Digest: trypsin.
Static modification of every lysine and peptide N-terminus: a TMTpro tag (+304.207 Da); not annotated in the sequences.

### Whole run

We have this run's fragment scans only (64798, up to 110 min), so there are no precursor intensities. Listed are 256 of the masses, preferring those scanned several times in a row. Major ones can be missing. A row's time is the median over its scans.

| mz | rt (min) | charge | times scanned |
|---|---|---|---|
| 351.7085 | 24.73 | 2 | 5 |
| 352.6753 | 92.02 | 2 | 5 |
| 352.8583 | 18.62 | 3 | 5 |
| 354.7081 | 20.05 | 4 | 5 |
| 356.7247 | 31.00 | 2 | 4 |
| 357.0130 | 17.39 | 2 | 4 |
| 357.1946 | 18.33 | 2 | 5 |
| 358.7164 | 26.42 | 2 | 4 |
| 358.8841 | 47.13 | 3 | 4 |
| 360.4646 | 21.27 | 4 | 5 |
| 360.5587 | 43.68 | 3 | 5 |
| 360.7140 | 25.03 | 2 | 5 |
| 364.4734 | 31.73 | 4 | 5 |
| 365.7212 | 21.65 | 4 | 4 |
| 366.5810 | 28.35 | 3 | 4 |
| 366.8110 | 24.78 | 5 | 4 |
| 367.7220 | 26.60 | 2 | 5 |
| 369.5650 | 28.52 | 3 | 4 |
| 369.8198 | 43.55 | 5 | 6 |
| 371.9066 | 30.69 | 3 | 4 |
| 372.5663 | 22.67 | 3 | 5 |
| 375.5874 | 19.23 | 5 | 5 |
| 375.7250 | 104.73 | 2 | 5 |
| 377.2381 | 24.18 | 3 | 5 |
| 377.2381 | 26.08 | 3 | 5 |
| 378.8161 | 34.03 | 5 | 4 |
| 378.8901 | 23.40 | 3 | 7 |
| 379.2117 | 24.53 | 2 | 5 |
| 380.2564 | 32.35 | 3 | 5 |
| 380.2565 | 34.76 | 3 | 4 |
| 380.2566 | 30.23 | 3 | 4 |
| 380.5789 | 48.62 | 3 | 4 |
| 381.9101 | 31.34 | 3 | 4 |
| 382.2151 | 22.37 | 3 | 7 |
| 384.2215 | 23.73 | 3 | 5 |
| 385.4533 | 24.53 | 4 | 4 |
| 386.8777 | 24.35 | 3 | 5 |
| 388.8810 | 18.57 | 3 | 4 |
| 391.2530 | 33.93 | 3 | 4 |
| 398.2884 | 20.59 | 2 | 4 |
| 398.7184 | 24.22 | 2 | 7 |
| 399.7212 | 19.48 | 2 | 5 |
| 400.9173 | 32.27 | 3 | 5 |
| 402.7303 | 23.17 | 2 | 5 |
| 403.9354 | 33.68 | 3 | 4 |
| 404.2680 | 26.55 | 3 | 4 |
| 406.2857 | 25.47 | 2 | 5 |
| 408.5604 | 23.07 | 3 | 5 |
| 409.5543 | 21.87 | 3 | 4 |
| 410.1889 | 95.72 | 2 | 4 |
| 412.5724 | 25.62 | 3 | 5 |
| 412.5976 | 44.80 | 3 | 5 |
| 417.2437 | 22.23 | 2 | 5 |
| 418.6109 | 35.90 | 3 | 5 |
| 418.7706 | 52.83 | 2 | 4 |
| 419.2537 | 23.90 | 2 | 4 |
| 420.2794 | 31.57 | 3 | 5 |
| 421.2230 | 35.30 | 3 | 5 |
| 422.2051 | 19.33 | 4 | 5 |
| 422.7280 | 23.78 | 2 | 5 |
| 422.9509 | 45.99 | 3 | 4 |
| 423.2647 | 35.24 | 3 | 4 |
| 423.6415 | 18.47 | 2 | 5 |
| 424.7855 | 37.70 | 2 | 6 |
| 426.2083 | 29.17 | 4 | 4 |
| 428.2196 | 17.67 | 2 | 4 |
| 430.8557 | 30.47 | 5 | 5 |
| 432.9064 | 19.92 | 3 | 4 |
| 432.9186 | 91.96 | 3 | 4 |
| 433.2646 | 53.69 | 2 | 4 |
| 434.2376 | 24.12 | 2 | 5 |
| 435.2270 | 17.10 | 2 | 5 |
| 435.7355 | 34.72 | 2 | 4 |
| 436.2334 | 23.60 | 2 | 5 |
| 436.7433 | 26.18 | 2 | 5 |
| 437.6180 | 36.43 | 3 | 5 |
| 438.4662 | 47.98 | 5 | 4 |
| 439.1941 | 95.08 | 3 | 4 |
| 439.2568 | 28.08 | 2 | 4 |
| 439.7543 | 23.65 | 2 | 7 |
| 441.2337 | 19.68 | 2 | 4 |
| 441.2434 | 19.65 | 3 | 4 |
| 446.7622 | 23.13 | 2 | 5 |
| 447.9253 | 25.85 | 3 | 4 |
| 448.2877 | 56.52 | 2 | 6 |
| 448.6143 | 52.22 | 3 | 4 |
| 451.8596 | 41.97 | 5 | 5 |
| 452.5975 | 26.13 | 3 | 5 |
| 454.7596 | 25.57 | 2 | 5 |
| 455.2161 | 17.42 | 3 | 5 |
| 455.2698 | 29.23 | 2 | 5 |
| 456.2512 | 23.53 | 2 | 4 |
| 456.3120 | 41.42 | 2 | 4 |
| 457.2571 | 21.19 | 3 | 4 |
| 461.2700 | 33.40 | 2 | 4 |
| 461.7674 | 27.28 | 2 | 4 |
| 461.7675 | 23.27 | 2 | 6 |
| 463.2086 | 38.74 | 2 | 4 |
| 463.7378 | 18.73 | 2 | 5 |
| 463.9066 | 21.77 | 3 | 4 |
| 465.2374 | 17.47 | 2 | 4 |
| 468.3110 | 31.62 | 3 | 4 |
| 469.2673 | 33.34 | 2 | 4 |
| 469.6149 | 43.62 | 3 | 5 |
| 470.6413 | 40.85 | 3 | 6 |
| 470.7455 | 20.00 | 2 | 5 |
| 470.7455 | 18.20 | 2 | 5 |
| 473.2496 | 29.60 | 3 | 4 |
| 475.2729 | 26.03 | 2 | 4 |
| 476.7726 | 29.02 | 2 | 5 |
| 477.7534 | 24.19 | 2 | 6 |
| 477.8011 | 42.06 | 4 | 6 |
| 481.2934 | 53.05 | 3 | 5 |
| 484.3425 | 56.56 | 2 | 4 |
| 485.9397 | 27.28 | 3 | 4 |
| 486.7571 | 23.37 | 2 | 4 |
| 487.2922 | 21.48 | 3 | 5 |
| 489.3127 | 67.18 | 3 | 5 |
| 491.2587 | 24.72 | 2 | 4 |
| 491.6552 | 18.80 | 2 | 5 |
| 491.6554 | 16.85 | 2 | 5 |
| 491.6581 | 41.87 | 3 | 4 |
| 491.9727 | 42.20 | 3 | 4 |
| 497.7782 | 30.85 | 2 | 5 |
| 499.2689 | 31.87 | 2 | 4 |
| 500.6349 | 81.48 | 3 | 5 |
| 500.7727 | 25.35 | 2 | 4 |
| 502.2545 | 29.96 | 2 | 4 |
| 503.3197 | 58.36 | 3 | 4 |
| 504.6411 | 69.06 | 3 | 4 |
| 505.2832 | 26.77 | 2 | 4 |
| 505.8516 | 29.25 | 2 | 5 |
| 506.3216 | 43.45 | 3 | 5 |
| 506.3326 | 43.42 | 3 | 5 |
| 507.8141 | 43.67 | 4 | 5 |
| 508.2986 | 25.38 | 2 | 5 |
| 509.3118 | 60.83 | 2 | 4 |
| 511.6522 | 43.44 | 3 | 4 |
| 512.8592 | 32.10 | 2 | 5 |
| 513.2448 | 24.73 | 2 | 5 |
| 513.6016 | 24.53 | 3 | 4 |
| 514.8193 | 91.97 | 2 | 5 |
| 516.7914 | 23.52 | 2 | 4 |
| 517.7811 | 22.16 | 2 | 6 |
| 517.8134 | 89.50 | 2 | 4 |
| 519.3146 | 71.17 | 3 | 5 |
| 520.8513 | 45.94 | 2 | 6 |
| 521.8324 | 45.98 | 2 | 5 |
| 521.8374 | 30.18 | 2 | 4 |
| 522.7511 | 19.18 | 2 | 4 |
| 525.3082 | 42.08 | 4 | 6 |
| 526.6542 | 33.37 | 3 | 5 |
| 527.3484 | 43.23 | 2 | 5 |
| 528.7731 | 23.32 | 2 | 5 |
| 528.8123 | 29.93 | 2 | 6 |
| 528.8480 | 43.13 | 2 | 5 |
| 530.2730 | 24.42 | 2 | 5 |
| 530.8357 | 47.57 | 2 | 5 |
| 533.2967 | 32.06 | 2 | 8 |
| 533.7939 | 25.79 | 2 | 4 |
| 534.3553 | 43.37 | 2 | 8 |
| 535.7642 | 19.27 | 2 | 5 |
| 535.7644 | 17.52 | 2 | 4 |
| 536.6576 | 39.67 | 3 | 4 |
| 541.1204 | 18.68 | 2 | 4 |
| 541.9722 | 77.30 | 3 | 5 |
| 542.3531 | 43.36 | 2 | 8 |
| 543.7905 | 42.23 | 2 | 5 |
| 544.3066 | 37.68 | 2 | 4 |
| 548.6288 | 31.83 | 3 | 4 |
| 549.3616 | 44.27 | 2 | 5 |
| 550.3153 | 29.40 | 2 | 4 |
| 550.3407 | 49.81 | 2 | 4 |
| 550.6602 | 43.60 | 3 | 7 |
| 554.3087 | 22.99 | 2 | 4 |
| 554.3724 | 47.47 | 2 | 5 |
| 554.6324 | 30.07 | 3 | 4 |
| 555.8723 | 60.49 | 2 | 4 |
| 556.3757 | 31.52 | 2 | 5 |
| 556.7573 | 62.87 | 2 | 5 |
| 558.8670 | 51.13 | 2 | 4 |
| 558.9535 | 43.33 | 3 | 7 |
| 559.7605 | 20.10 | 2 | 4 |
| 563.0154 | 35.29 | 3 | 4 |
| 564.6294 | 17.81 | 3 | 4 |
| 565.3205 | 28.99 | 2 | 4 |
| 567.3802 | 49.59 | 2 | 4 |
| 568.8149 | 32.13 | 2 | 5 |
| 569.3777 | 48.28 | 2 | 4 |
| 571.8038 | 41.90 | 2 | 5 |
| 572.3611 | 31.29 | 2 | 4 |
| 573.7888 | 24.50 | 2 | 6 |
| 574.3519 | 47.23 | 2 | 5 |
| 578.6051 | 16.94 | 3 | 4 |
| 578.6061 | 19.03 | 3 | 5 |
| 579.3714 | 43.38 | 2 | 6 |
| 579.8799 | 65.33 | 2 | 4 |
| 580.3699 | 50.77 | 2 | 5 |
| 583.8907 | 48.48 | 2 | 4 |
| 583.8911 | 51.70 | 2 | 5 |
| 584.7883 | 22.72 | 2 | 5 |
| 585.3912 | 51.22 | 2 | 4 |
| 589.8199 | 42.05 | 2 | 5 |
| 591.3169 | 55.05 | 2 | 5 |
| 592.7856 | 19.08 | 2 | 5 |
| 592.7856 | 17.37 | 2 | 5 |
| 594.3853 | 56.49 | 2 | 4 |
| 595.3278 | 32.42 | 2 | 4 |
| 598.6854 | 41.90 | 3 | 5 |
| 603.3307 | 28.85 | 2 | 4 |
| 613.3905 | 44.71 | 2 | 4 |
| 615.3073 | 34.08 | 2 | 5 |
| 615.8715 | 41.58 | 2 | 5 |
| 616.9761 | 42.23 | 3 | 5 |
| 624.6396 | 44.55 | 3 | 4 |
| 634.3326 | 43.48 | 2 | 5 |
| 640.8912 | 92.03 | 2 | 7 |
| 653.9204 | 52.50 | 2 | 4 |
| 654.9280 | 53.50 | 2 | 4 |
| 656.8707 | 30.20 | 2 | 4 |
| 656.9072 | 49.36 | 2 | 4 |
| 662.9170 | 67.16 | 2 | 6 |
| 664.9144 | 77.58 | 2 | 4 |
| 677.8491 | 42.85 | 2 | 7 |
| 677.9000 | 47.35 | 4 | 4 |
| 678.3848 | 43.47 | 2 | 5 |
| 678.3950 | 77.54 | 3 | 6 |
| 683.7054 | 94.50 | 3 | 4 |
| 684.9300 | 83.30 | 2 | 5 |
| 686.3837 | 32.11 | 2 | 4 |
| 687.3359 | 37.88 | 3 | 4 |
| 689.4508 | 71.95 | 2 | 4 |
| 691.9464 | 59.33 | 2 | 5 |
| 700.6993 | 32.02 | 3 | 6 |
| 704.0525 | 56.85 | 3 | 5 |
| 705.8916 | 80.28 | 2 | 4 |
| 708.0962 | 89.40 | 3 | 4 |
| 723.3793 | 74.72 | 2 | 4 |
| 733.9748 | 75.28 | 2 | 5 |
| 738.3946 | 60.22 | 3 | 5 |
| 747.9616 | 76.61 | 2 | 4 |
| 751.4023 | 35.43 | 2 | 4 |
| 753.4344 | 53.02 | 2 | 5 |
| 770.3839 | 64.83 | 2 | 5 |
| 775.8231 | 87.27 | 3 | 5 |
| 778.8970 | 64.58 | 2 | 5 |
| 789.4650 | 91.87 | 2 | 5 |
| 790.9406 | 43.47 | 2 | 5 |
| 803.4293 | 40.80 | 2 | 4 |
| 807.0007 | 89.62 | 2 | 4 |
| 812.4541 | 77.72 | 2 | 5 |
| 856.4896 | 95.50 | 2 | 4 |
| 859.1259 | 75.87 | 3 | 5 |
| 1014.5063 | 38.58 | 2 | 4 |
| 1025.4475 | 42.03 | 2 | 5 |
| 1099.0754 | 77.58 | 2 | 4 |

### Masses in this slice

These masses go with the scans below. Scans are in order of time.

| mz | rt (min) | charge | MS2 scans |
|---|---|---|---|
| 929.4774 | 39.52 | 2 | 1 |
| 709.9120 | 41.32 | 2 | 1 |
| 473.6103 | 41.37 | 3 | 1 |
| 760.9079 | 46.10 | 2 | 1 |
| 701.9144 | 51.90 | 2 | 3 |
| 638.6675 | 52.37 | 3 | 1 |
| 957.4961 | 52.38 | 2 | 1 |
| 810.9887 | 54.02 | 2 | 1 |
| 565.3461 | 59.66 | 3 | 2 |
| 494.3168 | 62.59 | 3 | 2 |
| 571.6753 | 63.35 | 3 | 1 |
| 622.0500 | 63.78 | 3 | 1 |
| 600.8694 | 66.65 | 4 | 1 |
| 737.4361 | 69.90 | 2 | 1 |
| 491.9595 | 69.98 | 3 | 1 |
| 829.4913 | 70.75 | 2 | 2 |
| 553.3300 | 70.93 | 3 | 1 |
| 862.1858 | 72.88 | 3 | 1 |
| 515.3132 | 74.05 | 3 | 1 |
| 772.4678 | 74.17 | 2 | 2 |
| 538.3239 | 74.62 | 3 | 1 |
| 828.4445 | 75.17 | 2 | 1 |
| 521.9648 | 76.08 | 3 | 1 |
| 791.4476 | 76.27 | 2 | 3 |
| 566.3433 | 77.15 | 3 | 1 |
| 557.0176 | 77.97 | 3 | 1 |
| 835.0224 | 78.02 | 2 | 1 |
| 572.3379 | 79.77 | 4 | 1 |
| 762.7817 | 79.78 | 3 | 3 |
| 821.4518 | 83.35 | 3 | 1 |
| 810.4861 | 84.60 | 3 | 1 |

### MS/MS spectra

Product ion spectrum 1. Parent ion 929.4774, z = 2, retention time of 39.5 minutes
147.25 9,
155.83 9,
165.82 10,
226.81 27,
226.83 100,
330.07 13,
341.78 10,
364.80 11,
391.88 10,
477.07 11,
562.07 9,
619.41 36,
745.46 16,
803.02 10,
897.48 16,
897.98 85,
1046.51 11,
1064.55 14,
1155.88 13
Ions assigned: no ion series assigned
Leading candidate: unassigned

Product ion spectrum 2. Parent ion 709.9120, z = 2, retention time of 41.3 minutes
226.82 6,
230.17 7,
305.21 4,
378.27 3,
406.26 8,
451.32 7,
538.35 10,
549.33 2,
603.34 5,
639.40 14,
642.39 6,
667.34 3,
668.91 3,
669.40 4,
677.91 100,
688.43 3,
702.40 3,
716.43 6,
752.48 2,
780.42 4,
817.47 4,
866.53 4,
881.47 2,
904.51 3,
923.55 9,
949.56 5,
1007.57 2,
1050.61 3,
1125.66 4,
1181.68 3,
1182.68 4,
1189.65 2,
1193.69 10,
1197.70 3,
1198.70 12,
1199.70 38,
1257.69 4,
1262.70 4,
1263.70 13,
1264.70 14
Ions assigned: 305.21 cleaved tag, 378.27 a1, 406.26 b1, 451.32 y1, 538.35 y2, 603.34 b3-CH4SO, 639.40 y3, 667.34 b3, 677.91 precursor-CH4SO++, 716.43 b4-CH4SO, 752.48 y4, 780.42 b4, 817.47 b5-CH4SO, 866.53 y5, 881.47 b5, 904.51 b6-CH4SO, 949.56 y6-CH4SO
Leading candidate: TM[Oxidation]NITSK (confidence 0.99)

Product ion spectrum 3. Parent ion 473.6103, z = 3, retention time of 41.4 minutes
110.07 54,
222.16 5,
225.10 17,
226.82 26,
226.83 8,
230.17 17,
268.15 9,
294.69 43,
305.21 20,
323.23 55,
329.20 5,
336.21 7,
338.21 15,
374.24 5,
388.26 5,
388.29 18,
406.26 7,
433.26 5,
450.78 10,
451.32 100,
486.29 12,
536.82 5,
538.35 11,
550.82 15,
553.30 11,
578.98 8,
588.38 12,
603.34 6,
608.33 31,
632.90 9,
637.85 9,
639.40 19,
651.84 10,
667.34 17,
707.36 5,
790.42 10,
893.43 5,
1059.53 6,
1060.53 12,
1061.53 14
Same neutral mass as scan 2, at another charge and at about the same time. Recurring here: scan 2's b1, b3, y1, y2 and y3.
Ions assigned: 305.21 cleaved tag, 406.26 b1, 451.32 y1, 538.35 y2, 553.30 b2, 603.34 b3-CH4SO, 639.40 y3, 667.34 b3
Leading candidate: TM[Oxidation]NITSK (confidence 0.99)

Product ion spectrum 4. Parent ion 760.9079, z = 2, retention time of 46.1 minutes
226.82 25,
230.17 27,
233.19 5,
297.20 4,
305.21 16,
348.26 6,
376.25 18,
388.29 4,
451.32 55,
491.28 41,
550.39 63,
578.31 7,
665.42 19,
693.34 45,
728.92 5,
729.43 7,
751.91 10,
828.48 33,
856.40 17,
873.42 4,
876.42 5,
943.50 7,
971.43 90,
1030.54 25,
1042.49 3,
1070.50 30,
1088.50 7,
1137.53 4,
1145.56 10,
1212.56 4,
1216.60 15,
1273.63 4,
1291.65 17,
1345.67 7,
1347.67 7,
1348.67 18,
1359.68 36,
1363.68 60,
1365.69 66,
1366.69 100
Ions assigned: 305.21 cleaved tag, 348.26 a1, 376.25 b1, 451.32 y1, 491.28 b2, 550.39 y2, 578.31 b3, 665.42 y3, 693.34 b4, 751.91 precursor-H2O++, 828.48 y4, 856.40 b5, 943.50 y5, 971.43 b6, 1030.54 y6, 1042.49 a7, 1070.50 b7, 1145.56 y7
Leading candidate: ADSDYDVK (confidence 0.99)

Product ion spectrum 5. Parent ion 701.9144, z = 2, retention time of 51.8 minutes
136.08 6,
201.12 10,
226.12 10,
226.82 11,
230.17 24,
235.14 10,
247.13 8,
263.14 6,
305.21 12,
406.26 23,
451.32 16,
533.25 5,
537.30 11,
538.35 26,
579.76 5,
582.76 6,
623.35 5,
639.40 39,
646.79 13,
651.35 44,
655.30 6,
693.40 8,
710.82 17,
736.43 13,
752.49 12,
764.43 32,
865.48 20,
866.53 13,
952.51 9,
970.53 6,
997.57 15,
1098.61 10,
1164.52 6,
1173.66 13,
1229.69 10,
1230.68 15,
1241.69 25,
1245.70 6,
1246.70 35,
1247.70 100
Compared with scan 3, the neutral mass is about 15.99 Da lighter. The peaks in common include scan 3's b1, y1, y2 and y3. Shifted by that mass: scan 3's b2 to 537.30, b3 to 651.35.
Ions assigned: 305.21 cleaved tag, 406.26 b1, 451.32 y1, 537.30 b2, 538.35 y2, 623.35 a3, 639.40 y3, 651.35 b3, 693.40 precursor-NH3++, 736.43 a4, 752.49 y4, 764.43 b4, 865.48 b5, 866.53 y5, 952.51 b6, 997.57 y6
Leading candidate: TMNITSK (confidence 0.99)

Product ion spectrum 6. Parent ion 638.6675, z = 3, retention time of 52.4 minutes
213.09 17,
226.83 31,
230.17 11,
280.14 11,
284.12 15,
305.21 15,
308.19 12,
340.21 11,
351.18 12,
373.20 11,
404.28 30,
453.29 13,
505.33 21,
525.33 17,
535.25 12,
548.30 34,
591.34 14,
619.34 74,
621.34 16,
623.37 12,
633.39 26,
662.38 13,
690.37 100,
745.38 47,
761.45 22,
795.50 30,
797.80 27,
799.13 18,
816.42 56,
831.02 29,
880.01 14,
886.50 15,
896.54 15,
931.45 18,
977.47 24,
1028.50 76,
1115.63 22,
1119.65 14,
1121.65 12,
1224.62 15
Ions assigned: 213.09 PD internal, 284.12 PDA internal, 305.21 cleaved tag, 373.20 y7++, 535.25 y5, 548.30 b2, 591.34 a3, 619.34 b3, 662.38 a4, 690.37 b4, 745.38 y7, 816.42 y8, 886.50 b6, 931.45 y9, 1028.50 y10, 1224.62 y12
Leading candidate: ENAAPVPDAPLGESSR (confidence 0.99)

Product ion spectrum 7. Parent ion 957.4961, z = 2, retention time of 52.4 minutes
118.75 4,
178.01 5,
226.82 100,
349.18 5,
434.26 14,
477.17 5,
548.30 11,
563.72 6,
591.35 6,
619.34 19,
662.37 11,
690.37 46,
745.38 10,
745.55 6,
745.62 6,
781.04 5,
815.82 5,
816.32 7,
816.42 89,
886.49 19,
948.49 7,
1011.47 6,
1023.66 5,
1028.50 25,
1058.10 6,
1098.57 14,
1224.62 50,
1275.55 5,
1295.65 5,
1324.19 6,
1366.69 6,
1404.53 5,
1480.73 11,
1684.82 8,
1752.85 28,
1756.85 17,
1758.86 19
Same neutral mass as scan 6, at another charge and at about the same time. Recurring here: scan 6's b2, b3, b4, b6, y7, y8, y10 and y12.
Ions assigned: 349.18 y3, 434.26 b1, 548.30 b2, 591.35 a3, 619.34 b3, 662.37 a4, 690.37 b4, 745.38 y7, 816.42 y8, 886.49 b6, 948.49 precursor-H2O++, 1011.47 y10-NH3, 1028.50 y10, 1098.57 b8, 1224.62 y12, 1295.65 y13, 1366.69 y14, 1480.73 y15
Leading candidate: ENAAPVPDAPLGESSR (confidence 0.99)

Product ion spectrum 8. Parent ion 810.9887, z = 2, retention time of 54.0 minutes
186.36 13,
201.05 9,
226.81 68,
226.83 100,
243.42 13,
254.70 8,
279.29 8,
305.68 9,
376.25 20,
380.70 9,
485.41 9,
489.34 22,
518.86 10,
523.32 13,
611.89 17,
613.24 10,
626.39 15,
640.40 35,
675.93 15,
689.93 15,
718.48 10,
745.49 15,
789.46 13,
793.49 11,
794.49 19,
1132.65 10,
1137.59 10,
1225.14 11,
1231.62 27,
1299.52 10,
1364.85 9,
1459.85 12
Ions assigned: 376.25 b1, 489.34 b2, 626.39 b3, 718.48 y4, 789.46 b4, 1132.65 y7
Leading candidate: AIHYNGPLK (confidence 0.98)

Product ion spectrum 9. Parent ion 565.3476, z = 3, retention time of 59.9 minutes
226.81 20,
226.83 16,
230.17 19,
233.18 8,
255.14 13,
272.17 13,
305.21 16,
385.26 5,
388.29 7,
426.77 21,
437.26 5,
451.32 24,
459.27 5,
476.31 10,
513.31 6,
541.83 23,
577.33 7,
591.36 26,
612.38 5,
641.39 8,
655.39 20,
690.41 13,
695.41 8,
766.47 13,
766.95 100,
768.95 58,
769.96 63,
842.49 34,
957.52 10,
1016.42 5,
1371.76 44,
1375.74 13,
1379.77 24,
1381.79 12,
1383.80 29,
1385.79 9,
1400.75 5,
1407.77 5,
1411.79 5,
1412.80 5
Ions assigned: 255.14 y2-NH3, 272.17 y2, 305.21 cleaved tag, 385.26 y3, 426.77 b2++, 476.31 b3++, 513.31 y4, 541.83 b4++, 591.36 b5++, 612.38 y5, 655.39 b6++, 842.49 y7, 957.52 y8
Leading candidate: KDVMVQIPR (confidence 0.99)

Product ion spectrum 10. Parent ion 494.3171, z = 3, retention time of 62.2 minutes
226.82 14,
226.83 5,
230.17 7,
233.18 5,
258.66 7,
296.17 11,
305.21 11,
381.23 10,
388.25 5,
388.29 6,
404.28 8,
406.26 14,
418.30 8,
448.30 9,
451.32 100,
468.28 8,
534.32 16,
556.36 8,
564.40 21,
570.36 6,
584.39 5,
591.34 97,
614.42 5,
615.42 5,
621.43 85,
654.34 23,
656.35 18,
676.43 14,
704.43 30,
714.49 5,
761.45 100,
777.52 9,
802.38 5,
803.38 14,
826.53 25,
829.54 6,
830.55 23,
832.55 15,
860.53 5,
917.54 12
Ions assigned: 305.21 cleaved tag, 406.26 b1, 451.32 y1, 534.32 b2, 564.40 y2, 591.34 b3, 621.43 y3, 676.43 a4, 704.43 b4, 761.45 b5, 777.52 y5, 917.54 b7
Leading candidate: TQGLGVGLK (confidence 0.99)

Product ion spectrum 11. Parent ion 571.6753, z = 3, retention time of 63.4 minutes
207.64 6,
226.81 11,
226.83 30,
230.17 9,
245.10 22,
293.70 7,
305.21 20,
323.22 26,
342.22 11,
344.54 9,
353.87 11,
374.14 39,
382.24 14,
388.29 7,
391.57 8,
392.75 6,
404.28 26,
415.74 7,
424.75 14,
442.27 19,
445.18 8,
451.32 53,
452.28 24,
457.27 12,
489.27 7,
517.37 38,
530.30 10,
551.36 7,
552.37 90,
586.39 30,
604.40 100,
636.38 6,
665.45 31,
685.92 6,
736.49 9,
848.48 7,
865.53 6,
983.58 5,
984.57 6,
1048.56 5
Ions assigned: 245.10 PM[Oxidation] internal, 305.21 cleaved tag, 374.14 PM[Oxidation]E internal, 404.28 b1, 445.18 PM[Oxidation]EA internal, 451.32 y1, 517.37 b2, 552.37 y2, 586.39 b3-H2O, 604.40 b3, 665.45 y3, 736.49 y4, 848.48 b5, 865.53 y5, 1048.56 b7
Leading candidate: VISPM[Oxidation]EAITK (confidence 0.99)

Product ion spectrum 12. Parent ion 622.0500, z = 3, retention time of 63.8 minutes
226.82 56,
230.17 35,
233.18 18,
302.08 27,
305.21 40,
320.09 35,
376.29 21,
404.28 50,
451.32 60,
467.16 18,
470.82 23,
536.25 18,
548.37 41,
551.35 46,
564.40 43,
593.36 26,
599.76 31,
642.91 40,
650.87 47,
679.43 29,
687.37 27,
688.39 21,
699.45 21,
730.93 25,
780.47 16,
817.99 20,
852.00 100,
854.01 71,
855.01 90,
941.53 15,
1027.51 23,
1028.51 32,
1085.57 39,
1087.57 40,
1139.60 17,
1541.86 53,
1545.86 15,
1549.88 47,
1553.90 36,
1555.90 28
Ions assigned: 305.21 cleaved tag, 376.29 a1, 404.28 b1, 451.32 y1, 564.40 y2, 593.36 b5++, 650.87 b6++, 679.43 y3, 730.93 y7++, 941.53 y5
Leading candidate: VSKFDDLK (confidence 0.99)

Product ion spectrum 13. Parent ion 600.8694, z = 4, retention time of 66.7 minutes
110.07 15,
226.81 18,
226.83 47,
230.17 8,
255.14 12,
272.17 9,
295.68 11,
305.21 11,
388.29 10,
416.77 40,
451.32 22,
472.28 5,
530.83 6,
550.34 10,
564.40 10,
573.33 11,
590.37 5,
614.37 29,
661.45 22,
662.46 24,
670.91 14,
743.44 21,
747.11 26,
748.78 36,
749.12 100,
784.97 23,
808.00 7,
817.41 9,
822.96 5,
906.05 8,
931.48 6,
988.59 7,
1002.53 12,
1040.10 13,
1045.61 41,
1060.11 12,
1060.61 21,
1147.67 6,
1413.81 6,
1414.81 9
Ions assigned: 255.14 y2-NH3, 272.17 y2, 295.68 b2++, 305.21 cleaved tag, 416.77 y4++, 530.83 y6++, 550.34 b7++, 573.33 b2-NH3, 614.37 b8++, 670.91 b9++, 784.97 b11++, 808.00 y11++, 906.05 y13++
Leading candidate: ERPVLTVQLLDKQPR (confidence 0.99)

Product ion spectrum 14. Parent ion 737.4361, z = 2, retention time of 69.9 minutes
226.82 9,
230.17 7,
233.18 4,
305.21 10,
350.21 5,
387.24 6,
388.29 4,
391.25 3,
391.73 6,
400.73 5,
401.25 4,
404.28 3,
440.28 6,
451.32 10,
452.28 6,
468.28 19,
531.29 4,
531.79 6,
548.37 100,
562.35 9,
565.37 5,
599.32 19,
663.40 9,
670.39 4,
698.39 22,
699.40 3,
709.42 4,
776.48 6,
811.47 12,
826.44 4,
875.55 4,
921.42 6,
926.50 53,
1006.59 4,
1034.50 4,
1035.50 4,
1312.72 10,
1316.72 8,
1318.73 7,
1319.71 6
Ions assigned: 305.21 cleaved tag, 440.28 a1, 451.32 y1, 468.28 b1, 548.37 y2, 599.32 b2, 663.40 y3, 670.39 a3, 698.39 b3, 776.48 y4, 811.47 b4, 875.55 y5, 926.50 b5, 1006.59 y6
Leading candidate: YMVLDPK (confidence 0.99)

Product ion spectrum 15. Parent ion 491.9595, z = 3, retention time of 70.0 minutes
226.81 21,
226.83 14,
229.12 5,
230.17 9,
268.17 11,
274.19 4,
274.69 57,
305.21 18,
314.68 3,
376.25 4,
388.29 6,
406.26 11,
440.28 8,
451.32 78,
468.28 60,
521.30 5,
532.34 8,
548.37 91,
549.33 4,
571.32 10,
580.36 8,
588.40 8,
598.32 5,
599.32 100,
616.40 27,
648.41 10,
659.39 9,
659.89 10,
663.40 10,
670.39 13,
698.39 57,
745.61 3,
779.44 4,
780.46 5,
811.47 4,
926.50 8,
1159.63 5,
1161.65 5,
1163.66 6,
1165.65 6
Same neutral mass as scan 14, at another charge and at about the same time. Shared peaks include scan 14's b1, b2, b3, b4, b5, y1, y2 and y3.
Ions assigned: 229.12 LD internal, 274.69 y2++, 305.21 cleaved tag, 440.28 a1, 451.32 y1, 468.28 b1, 548.37 y2, 571.32 a2, 599.32 b2, 663.40 y3, 670.39 a3, 698.39 b3, 811.47 b4, 926.50 b5
Leading candidate: YMVLDPK (confidence 0.99)

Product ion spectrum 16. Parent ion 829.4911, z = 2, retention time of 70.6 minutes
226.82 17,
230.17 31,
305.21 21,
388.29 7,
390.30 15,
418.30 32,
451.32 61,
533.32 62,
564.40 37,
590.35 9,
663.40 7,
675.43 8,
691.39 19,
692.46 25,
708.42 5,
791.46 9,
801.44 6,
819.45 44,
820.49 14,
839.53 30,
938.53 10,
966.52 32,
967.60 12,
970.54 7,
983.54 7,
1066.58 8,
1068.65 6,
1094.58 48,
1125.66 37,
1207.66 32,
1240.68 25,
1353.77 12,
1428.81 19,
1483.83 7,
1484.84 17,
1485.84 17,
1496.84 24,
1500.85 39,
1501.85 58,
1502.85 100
Ions assigned: 305.21 cleaved tag, 390.30 a1, 418.30 b1, 451.32 y1, 533.32 b2, 564.40 y2, 590.35 b3, 663.40 a4, 675.43 y3-NH3, 691.39 b4, 692.46 y3, 791.46 a5, 801.44 b5-H2O, 819.45 b5, 820.49 precursor-H2O++, 839.53 y4, 938.53 a6, 966.52 b6, 1066.58 a7, 1094.58 b7, 1125.66 y7, 1207.66 b8, 1240.68 y8
Leading candidate: LDGTQFQLK (confidence 0.99)

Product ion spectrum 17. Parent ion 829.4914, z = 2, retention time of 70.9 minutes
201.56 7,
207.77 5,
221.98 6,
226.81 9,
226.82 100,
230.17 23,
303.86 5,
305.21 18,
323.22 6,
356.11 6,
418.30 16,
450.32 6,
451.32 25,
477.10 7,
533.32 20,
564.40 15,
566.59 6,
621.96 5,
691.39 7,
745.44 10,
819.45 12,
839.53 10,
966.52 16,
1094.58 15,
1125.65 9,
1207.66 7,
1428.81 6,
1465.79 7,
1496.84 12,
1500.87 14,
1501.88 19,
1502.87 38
Same precursor as scan 16 and at about the same time. Shared peaks include scan 16's b5, b6, b7, b8, y1, y2, y4 and y7.
Ions assigned: 305.21 cleaved tag, 418.30 b1, 451.32 y1, 533.32 b2, 564.40 y2, 691.39 b4, 819.45 b5, 839.53 y4, 966.52 b6, 1094.58 b7, 1125.65 y7, 1207.66 b8
Leading candidate: LDGTQFQLK (confidence 0.99)

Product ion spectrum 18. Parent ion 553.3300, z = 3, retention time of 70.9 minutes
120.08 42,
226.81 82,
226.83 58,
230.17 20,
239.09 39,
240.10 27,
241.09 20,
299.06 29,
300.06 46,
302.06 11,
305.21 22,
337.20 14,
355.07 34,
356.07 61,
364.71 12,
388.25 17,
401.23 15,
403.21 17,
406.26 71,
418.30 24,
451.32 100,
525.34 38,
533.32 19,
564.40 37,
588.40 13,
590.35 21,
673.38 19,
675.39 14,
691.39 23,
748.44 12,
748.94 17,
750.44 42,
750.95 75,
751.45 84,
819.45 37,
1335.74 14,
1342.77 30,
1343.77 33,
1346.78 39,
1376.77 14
The same neutral mass as scan 17, in a different charge state and at about the same time. The peaks in common include scan 17's b1, b2, b4, b5, y1 and y2.
Ions assigned: 120.08 immonium F, 305.21 cleaved tag, 418.30 b1, 451.32 y1, 533.32 b2, 564.40 y2, 590.35 b3, 673.38 b4-H2O, 691.39 b4, 819.45 b5
Leading candidate: LDGTQFQLK (confidence 0.99)

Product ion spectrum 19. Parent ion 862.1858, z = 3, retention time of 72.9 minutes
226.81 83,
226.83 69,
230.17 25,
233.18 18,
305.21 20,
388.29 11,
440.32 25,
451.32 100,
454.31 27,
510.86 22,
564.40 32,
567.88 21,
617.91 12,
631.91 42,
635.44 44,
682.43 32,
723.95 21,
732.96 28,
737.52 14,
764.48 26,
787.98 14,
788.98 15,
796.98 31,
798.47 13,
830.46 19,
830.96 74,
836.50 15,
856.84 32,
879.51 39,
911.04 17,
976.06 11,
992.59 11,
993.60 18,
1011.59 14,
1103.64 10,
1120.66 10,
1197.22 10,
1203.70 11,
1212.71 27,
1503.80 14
Ions assigned: 305.21 cleaved tag, 451.32 y1, 454.31 b3++, 510.86 b4++, 564.40 y2, 567.88 b5++, 631.91 b6++, 635.44 y3, 682.43 b7++, 723.95 b8-H2O++, 732.96 b8++, 737.52 b1, 764.48 y4, 787.98 b9-H2O++, 796.98 b9++, 830.46 y12-H2O++, 830.96 y12-NH3++, 879.51 y5, 911.04 b11++, 992.59 y6, 1103.64 y7-NH3, 1120.66 y7, 1203.70 y8-H2O
Leading candidate: KGILNQTTQLDEALK (confidence 0.99)

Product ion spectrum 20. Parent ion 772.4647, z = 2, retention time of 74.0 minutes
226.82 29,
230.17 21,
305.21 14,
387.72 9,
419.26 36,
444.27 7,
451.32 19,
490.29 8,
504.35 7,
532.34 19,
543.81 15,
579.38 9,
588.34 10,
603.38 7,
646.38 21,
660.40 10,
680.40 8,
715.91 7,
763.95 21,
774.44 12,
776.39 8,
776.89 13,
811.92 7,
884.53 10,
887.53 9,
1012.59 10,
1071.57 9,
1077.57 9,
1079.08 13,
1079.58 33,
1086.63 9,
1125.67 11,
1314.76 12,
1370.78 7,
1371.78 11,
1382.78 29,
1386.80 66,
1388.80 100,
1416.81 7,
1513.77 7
Ions assigned: 305.21 cleaved tag, 419.26 b1, 504.35 a2, 532.34 b2, 660.40 b3, 763.95 precursor-NH3++, 774.44 b4, 884.53 y8, 887.53 b5, 1012.59 y9, 1086.63 b7, 1125.67 y10
Leading candidate: NLQNLQAVLAR (confidence 0.99)

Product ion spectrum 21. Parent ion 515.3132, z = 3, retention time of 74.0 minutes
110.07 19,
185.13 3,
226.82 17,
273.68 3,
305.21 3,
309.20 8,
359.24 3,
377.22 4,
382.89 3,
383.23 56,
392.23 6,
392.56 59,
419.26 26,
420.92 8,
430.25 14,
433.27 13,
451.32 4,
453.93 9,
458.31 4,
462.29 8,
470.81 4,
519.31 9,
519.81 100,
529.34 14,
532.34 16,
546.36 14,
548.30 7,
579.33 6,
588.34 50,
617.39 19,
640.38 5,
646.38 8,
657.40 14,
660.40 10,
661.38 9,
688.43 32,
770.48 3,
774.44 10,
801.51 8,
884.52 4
Same neutral mass as scan 20, in a different charge state and at about the same time. Recurring here: that scan's b1, b2, b3, b4 and y8.
Ions assigned: 305.21 cleaved tag, 359.24 y3, 419.26 b1, 458.31 y4, 529.34 y5, 532.34 b2, 640.38 y6-NH3, 657.40 y6, 660.40 b3, 770.48 y7, 774.44 b4, 884.52 y8
Leading candidate: NLQNLQAVLAR (confidence 0.99)

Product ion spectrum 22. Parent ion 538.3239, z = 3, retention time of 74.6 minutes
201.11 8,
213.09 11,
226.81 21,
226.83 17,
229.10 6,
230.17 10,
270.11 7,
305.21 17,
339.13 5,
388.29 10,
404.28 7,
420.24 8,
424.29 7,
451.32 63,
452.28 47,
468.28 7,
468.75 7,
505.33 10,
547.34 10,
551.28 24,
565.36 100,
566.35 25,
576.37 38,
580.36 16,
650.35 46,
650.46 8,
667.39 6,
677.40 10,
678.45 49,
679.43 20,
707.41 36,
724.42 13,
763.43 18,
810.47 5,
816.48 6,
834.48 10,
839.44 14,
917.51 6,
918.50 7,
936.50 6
Ions assigned: 305.21 cleaved tag, 420.24 b1, 451.32 y1, 551.28 b2, 565.36 y2, 650.35 b3, 678.45 y3, 763.43 b4, 834.48 b5, 917.51 b6-H2O
Leading candidate: DMVLATLNK (confidence 0.99)
Looks chimeric with: FLLPDGSEK [z=3] - 580.36 y2, 667.39 y3, 724.42 y4, 839.44 y5, 936.50 y6

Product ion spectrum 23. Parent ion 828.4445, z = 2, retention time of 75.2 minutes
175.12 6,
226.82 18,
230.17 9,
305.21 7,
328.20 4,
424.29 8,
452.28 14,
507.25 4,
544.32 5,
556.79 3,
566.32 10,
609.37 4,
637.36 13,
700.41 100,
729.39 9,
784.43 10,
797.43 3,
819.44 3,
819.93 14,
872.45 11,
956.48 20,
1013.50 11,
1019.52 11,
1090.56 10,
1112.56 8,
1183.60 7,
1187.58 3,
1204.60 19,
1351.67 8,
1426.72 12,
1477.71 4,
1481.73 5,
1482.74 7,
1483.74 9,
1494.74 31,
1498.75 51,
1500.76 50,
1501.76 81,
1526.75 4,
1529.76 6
Ions assigned: 175.12 y1, 305.21 cleaved tag, 328.20 y3-NH3, 424.29 a1, 452.28 b1, 544.32 y5, 566.32 b2, 609.37 a3, 637.36 b3, 700.41 y7, 784.43 b4, 797.43 y8-H2O, 819.44 precursor-H2O++, 819.93 precursor-NH3++, 872.45 y9, 956.48 b6, 1013.50 b7, 1019.52 y10, 1090.56 y11, 1112.56 b8, 1183.60 b9, 1187.58 y12-NH3, 1204.60 y12
Leading candidate: FNAFGDGVAQLGR (confidence 0.99)

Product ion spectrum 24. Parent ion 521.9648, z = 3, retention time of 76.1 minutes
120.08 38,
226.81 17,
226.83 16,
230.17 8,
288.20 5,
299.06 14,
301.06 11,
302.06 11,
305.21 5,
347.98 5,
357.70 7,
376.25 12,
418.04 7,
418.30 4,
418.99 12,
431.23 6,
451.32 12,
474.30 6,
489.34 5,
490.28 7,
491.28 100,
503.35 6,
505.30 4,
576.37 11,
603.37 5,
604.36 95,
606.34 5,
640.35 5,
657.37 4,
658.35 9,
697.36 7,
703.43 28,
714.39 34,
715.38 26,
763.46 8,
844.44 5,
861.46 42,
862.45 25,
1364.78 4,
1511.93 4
Ions assigned: 120.08 immonium F, 288.20 y2, 305.21 cleaved tag, 357.70 y7++, 376.25 b1, 431.23 y8++, 474.30 y4, 491.28 b2, 576.37 a3, 604.36 b3, 657.37 y6, 697.36 y7-NH3, 703.43 b4, 714.39 y7, 844.44 y8-NH3, 861.46 y8
Leading candidate: ADLVFGS[Dehydrated]NSVLR (confidence 0.85) or something unlisted (confidence 0.15)

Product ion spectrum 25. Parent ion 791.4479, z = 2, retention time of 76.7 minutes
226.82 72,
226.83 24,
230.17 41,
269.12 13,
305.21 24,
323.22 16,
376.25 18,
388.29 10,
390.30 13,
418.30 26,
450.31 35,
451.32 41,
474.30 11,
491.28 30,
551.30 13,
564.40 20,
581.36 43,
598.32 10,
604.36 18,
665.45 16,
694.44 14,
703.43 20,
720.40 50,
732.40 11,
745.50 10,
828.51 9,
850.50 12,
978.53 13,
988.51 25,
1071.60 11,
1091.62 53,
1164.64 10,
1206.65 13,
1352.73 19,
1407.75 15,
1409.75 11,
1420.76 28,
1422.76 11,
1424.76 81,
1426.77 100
Against scan 24, the neutral mass is about 18.01 Da heavier. The peaks in common include scan 24's b1, b2, b3, b4 and y4. Shifted by that mass: that scan's y7 to 732.40.
Ions assigned: 305.21 cleaved tag, 376.25 b1, 474.30 y4, 491.28 b2, 604.36 b3, 703.43 b4, 732.40 y7, 850.50 b5, 978.53 y9, 1091.62 y10, 1206.65 y11
Leading candidate: ADLVFGSNSVLR (confidence 0.99)

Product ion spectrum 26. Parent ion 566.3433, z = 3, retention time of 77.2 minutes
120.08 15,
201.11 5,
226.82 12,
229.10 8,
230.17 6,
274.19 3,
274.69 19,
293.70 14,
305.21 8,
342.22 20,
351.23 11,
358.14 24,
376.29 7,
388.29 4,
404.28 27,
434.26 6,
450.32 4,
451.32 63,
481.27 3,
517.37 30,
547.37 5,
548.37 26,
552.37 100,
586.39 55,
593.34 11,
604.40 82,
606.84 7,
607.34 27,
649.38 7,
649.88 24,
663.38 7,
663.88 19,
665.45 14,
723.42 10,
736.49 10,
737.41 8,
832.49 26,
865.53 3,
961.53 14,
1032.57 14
Against scan 11, this peptide measures about 16.00 Da lighter. Recurring here: scan 11's b1, b2, b3, y1, y2, y3, y4 and y5. Moved by the same mass: that scan's b5 to 832.49, b7 to 1032.57.
Ions assigned: 201.11 PM-CO internal, 229.10 PM internal, 305.21 cleaved tag, 358.14 PME internal, 376.29 a1, 404.28 b1, 451.32 y1, 517.37 b2, 552.37 y2, 586.39 b3-H2O, 604.40 b3, 665.45 y3, 736.49 y4, 832.49 b5, 865.53 y5, 961.53 b6, 1032.57 b7
Leading candidate: VISPMEAITK (confidence 0.99)

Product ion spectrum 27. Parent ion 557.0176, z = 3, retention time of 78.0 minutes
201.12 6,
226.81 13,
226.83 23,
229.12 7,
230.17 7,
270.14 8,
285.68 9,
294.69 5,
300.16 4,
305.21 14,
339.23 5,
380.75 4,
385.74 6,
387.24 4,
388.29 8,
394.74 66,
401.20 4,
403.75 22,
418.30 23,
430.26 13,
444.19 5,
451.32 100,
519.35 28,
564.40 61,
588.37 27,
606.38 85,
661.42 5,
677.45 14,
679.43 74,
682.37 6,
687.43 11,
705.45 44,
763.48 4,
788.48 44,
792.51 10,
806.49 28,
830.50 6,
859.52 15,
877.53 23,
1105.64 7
Ions assigned: 201.12 VT internal, 229.12 ID internal, 300.16 AID internal, 305.21 cleaved tag, 401.20 TAID internal, 418.30 b1, 451.32 y1, 519.35 b2, 564.40 y2, 588.37 b3-H2O, 606.38 b3, 661.42 y3-H2O, 677.45 a4, 679.43 y3, 687.43 b4-H2O, 705.45 b4, 788.48 b5-H2O, 792.51 y4, 806.49 b5, 859.52 b6-H2O, 877.53 b6, 1105.64 b8
Leading candidate: LTSVTAIDLK (confidence 0.99)

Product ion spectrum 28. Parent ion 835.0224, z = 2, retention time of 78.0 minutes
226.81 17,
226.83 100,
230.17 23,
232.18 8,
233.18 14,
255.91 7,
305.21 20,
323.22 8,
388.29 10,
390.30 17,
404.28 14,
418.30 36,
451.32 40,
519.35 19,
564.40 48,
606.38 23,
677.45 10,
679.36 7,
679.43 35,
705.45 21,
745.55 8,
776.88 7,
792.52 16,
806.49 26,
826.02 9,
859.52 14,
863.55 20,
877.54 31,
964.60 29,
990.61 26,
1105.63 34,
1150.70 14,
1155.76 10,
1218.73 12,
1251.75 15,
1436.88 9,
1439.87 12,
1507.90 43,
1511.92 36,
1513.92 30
Same neutral mass as scan 27, in a different charge state and at about the same time. Recurring here: scan 27's b4, b5, b6, b8, y1, y2, y3 and y4.
Ions assigned: 305.21 cleaved tag, 390.30 a1, 418.30 b1, 451.32 y1, 519.35 b2, 564.40 y2, 606.38 b3, 677.45 a4, 679.43 y3, 705.45 b4, 792.52 y4, 806.49 b5, 826.02 precursor-H2O++, 859.52 b6-H2O, 863.55 y5, 877.54 b6, 964.60 y6, 990.61 b7, 1105.63 b8, 1150.70 y8, 1218.73 b9, 1251.75 y9
Leading candidate: LTSVTAIDLK (confidence 0.99)

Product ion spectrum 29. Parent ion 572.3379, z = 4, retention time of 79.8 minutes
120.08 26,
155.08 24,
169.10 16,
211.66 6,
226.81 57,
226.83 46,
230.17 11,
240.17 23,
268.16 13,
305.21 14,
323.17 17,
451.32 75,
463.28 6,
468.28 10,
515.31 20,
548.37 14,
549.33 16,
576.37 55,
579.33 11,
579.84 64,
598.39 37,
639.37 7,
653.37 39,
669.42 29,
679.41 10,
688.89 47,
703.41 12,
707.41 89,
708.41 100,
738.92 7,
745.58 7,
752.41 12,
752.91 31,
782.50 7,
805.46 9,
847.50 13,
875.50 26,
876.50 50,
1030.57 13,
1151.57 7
Ions assigned: 120.08 immonium F, 305.21 cleaved tag, 451.32 y1, 468.28 b1, 515.31 b3++, 579.84 b4++, 598.39 y2, 653.37 b5++, 669.42 y3, 688.89 b6++, 752.91 b7++, 782.50 y4
Leading candidate: YEKEFAQLAFK (confidence 0.99)

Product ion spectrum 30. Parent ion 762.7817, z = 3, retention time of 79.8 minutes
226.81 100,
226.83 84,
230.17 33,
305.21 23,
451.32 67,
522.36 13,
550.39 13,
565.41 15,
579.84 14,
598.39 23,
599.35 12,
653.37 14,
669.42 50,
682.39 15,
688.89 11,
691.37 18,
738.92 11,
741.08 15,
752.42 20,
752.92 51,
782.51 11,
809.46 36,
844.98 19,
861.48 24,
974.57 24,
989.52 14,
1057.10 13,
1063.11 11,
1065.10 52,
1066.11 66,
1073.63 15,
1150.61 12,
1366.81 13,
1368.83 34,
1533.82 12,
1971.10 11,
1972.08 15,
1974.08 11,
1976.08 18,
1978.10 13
Same neutral mass as scan 29, at another charge and at about the same time. Shared peaks include that scan's b4++, b5++, b6++, b7++, y1, y2, y3 and y4.
Ions assigned: 305.21 cleaved tag, 451.32 y1, 579.84 b4++, 598.39 y2, 653.37 b5++, 669.42 y3, 688.89 b6++, 752.92 b7++, 782.51 y4, 809.46 b8++, 844.98 b9++
Leading candidate: YEKEFAQLAFK (confidence 0.99)

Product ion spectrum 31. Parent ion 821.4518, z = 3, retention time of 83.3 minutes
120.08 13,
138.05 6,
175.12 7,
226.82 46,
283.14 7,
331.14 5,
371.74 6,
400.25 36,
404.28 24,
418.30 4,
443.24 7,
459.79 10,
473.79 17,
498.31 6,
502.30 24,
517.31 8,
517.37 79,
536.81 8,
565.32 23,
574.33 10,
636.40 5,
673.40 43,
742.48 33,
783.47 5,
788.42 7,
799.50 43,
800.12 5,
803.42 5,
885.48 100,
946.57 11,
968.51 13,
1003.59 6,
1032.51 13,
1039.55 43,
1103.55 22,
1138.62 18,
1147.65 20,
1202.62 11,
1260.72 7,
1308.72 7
Ions assigned: 120.08 immonium F, 175.12 y1, 283.14 PQG internal, 404.28 b1, 443.24 y8++, 517.31 y4, 517.37 b2, 673.40 y6, 742.48 b4, 788.42 y7, 799.50 b5, 800.12 precursor-CH4SO+++, 885.48 y8, 946.57 b6, 968.51 y9-CH4SO, 1003.59 b7, 1032.51 y9, 1039.55 y10-CH4SO, 1103.55 y10, 1138.62 y11-CH4SO, 1147.65 b9, 1202.62 y11, 1260.72 b10, 1308.72 y13-CH4SO
Leading candidate: VLPQGFGSGLVAM[Oxidation]PDGVLQTR (confidence 0.99)

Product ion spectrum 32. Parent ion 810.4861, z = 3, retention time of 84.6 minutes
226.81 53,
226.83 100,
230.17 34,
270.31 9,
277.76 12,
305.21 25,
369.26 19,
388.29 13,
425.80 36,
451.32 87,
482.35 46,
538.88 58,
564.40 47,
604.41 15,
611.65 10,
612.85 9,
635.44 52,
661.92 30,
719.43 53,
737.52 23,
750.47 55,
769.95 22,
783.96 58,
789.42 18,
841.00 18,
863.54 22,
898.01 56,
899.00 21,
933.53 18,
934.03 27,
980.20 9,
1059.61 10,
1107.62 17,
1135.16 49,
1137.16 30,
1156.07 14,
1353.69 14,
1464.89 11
Ions assigned: 305.21 cleaved tag, 369.26 b1++, 425.80 b2++, 451.32 y1, 482.35 b3++, 538.88 b4++, 564.40 y2, 604.41 b5++, 635.44 y3, 661.92 b6++, 719.43 b7++, 737.52 b1, 750.47 y4, 783.96 b8++, 863.54 y5, 898.01 b10++, 933.53 b11++, 934.03 b11++ M+1, 1107.62 y7, 1353.69 y9
Leading candidate: KILLMDDEIDALK (confidence 0.99)

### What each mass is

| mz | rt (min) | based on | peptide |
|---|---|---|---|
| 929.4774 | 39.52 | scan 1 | unlabelled |
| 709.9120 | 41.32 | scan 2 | TM[Oxidation]NITSK |
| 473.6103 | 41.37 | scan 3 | TM[Oxidation]NITSK |
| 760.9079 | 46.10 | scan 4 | ADSDYDVK |
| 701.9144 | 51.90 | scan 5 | TMNITSK |
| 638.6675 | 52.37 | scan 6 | ENAAPVPDAPLGESSR |
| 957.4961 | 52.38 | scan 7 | ENAAPVPDAPLGESSR |
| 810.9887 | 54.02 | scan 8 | AIHYNGPLK |
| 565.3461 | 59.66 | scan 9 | KDVMVQIPR |
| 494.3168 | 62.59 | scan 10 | TQGLGVGLK |
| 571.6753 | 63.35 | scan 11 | VISPM[Oxidation]EAITK |
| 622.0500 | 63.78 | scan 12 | VSKFDDLK |
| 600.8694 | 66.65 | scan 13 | ERPVLTVQLLDKQPR |
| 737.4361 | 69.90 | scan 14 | YMVLDPK |
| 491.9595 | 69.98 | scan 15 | YMVLDPK |
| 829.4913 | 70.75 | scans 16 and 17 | LDGTQFQLK |
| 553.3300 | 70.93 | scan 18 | LDGTQFQLK |
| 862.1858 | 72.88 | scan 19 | KGILNQTTQLDEALK |
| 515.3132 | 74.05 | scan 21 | NLQNLQAVLAR |
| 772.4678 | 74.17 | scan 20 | NLQNLQAVLAR |
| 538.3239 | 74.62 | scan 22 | DMVLATLNK |
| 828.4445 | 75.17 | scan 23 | FNAFGDGVAQLGR |
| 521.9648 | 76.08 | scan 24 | ADLVFGS[Dehydrated]NSVLR |
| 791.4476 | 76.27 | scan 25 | ADLVFGSNSVLR |
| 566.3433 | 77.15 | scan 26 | VISPMEAITK |
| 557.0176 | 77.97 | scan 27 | LTSVTAIDLK |
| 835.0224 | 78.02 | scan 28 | LTSVTAIDLK |
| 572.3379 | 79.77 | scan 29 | YEKEFAQLAFK |
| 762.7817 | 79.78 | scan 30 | YEKEFAQLAFK |
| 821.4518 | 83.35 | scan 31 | VLPQGFGSGLVAM[Oxidation]PDGVLQTR |
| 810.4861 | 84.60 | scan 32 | KILLMDDEIDALK |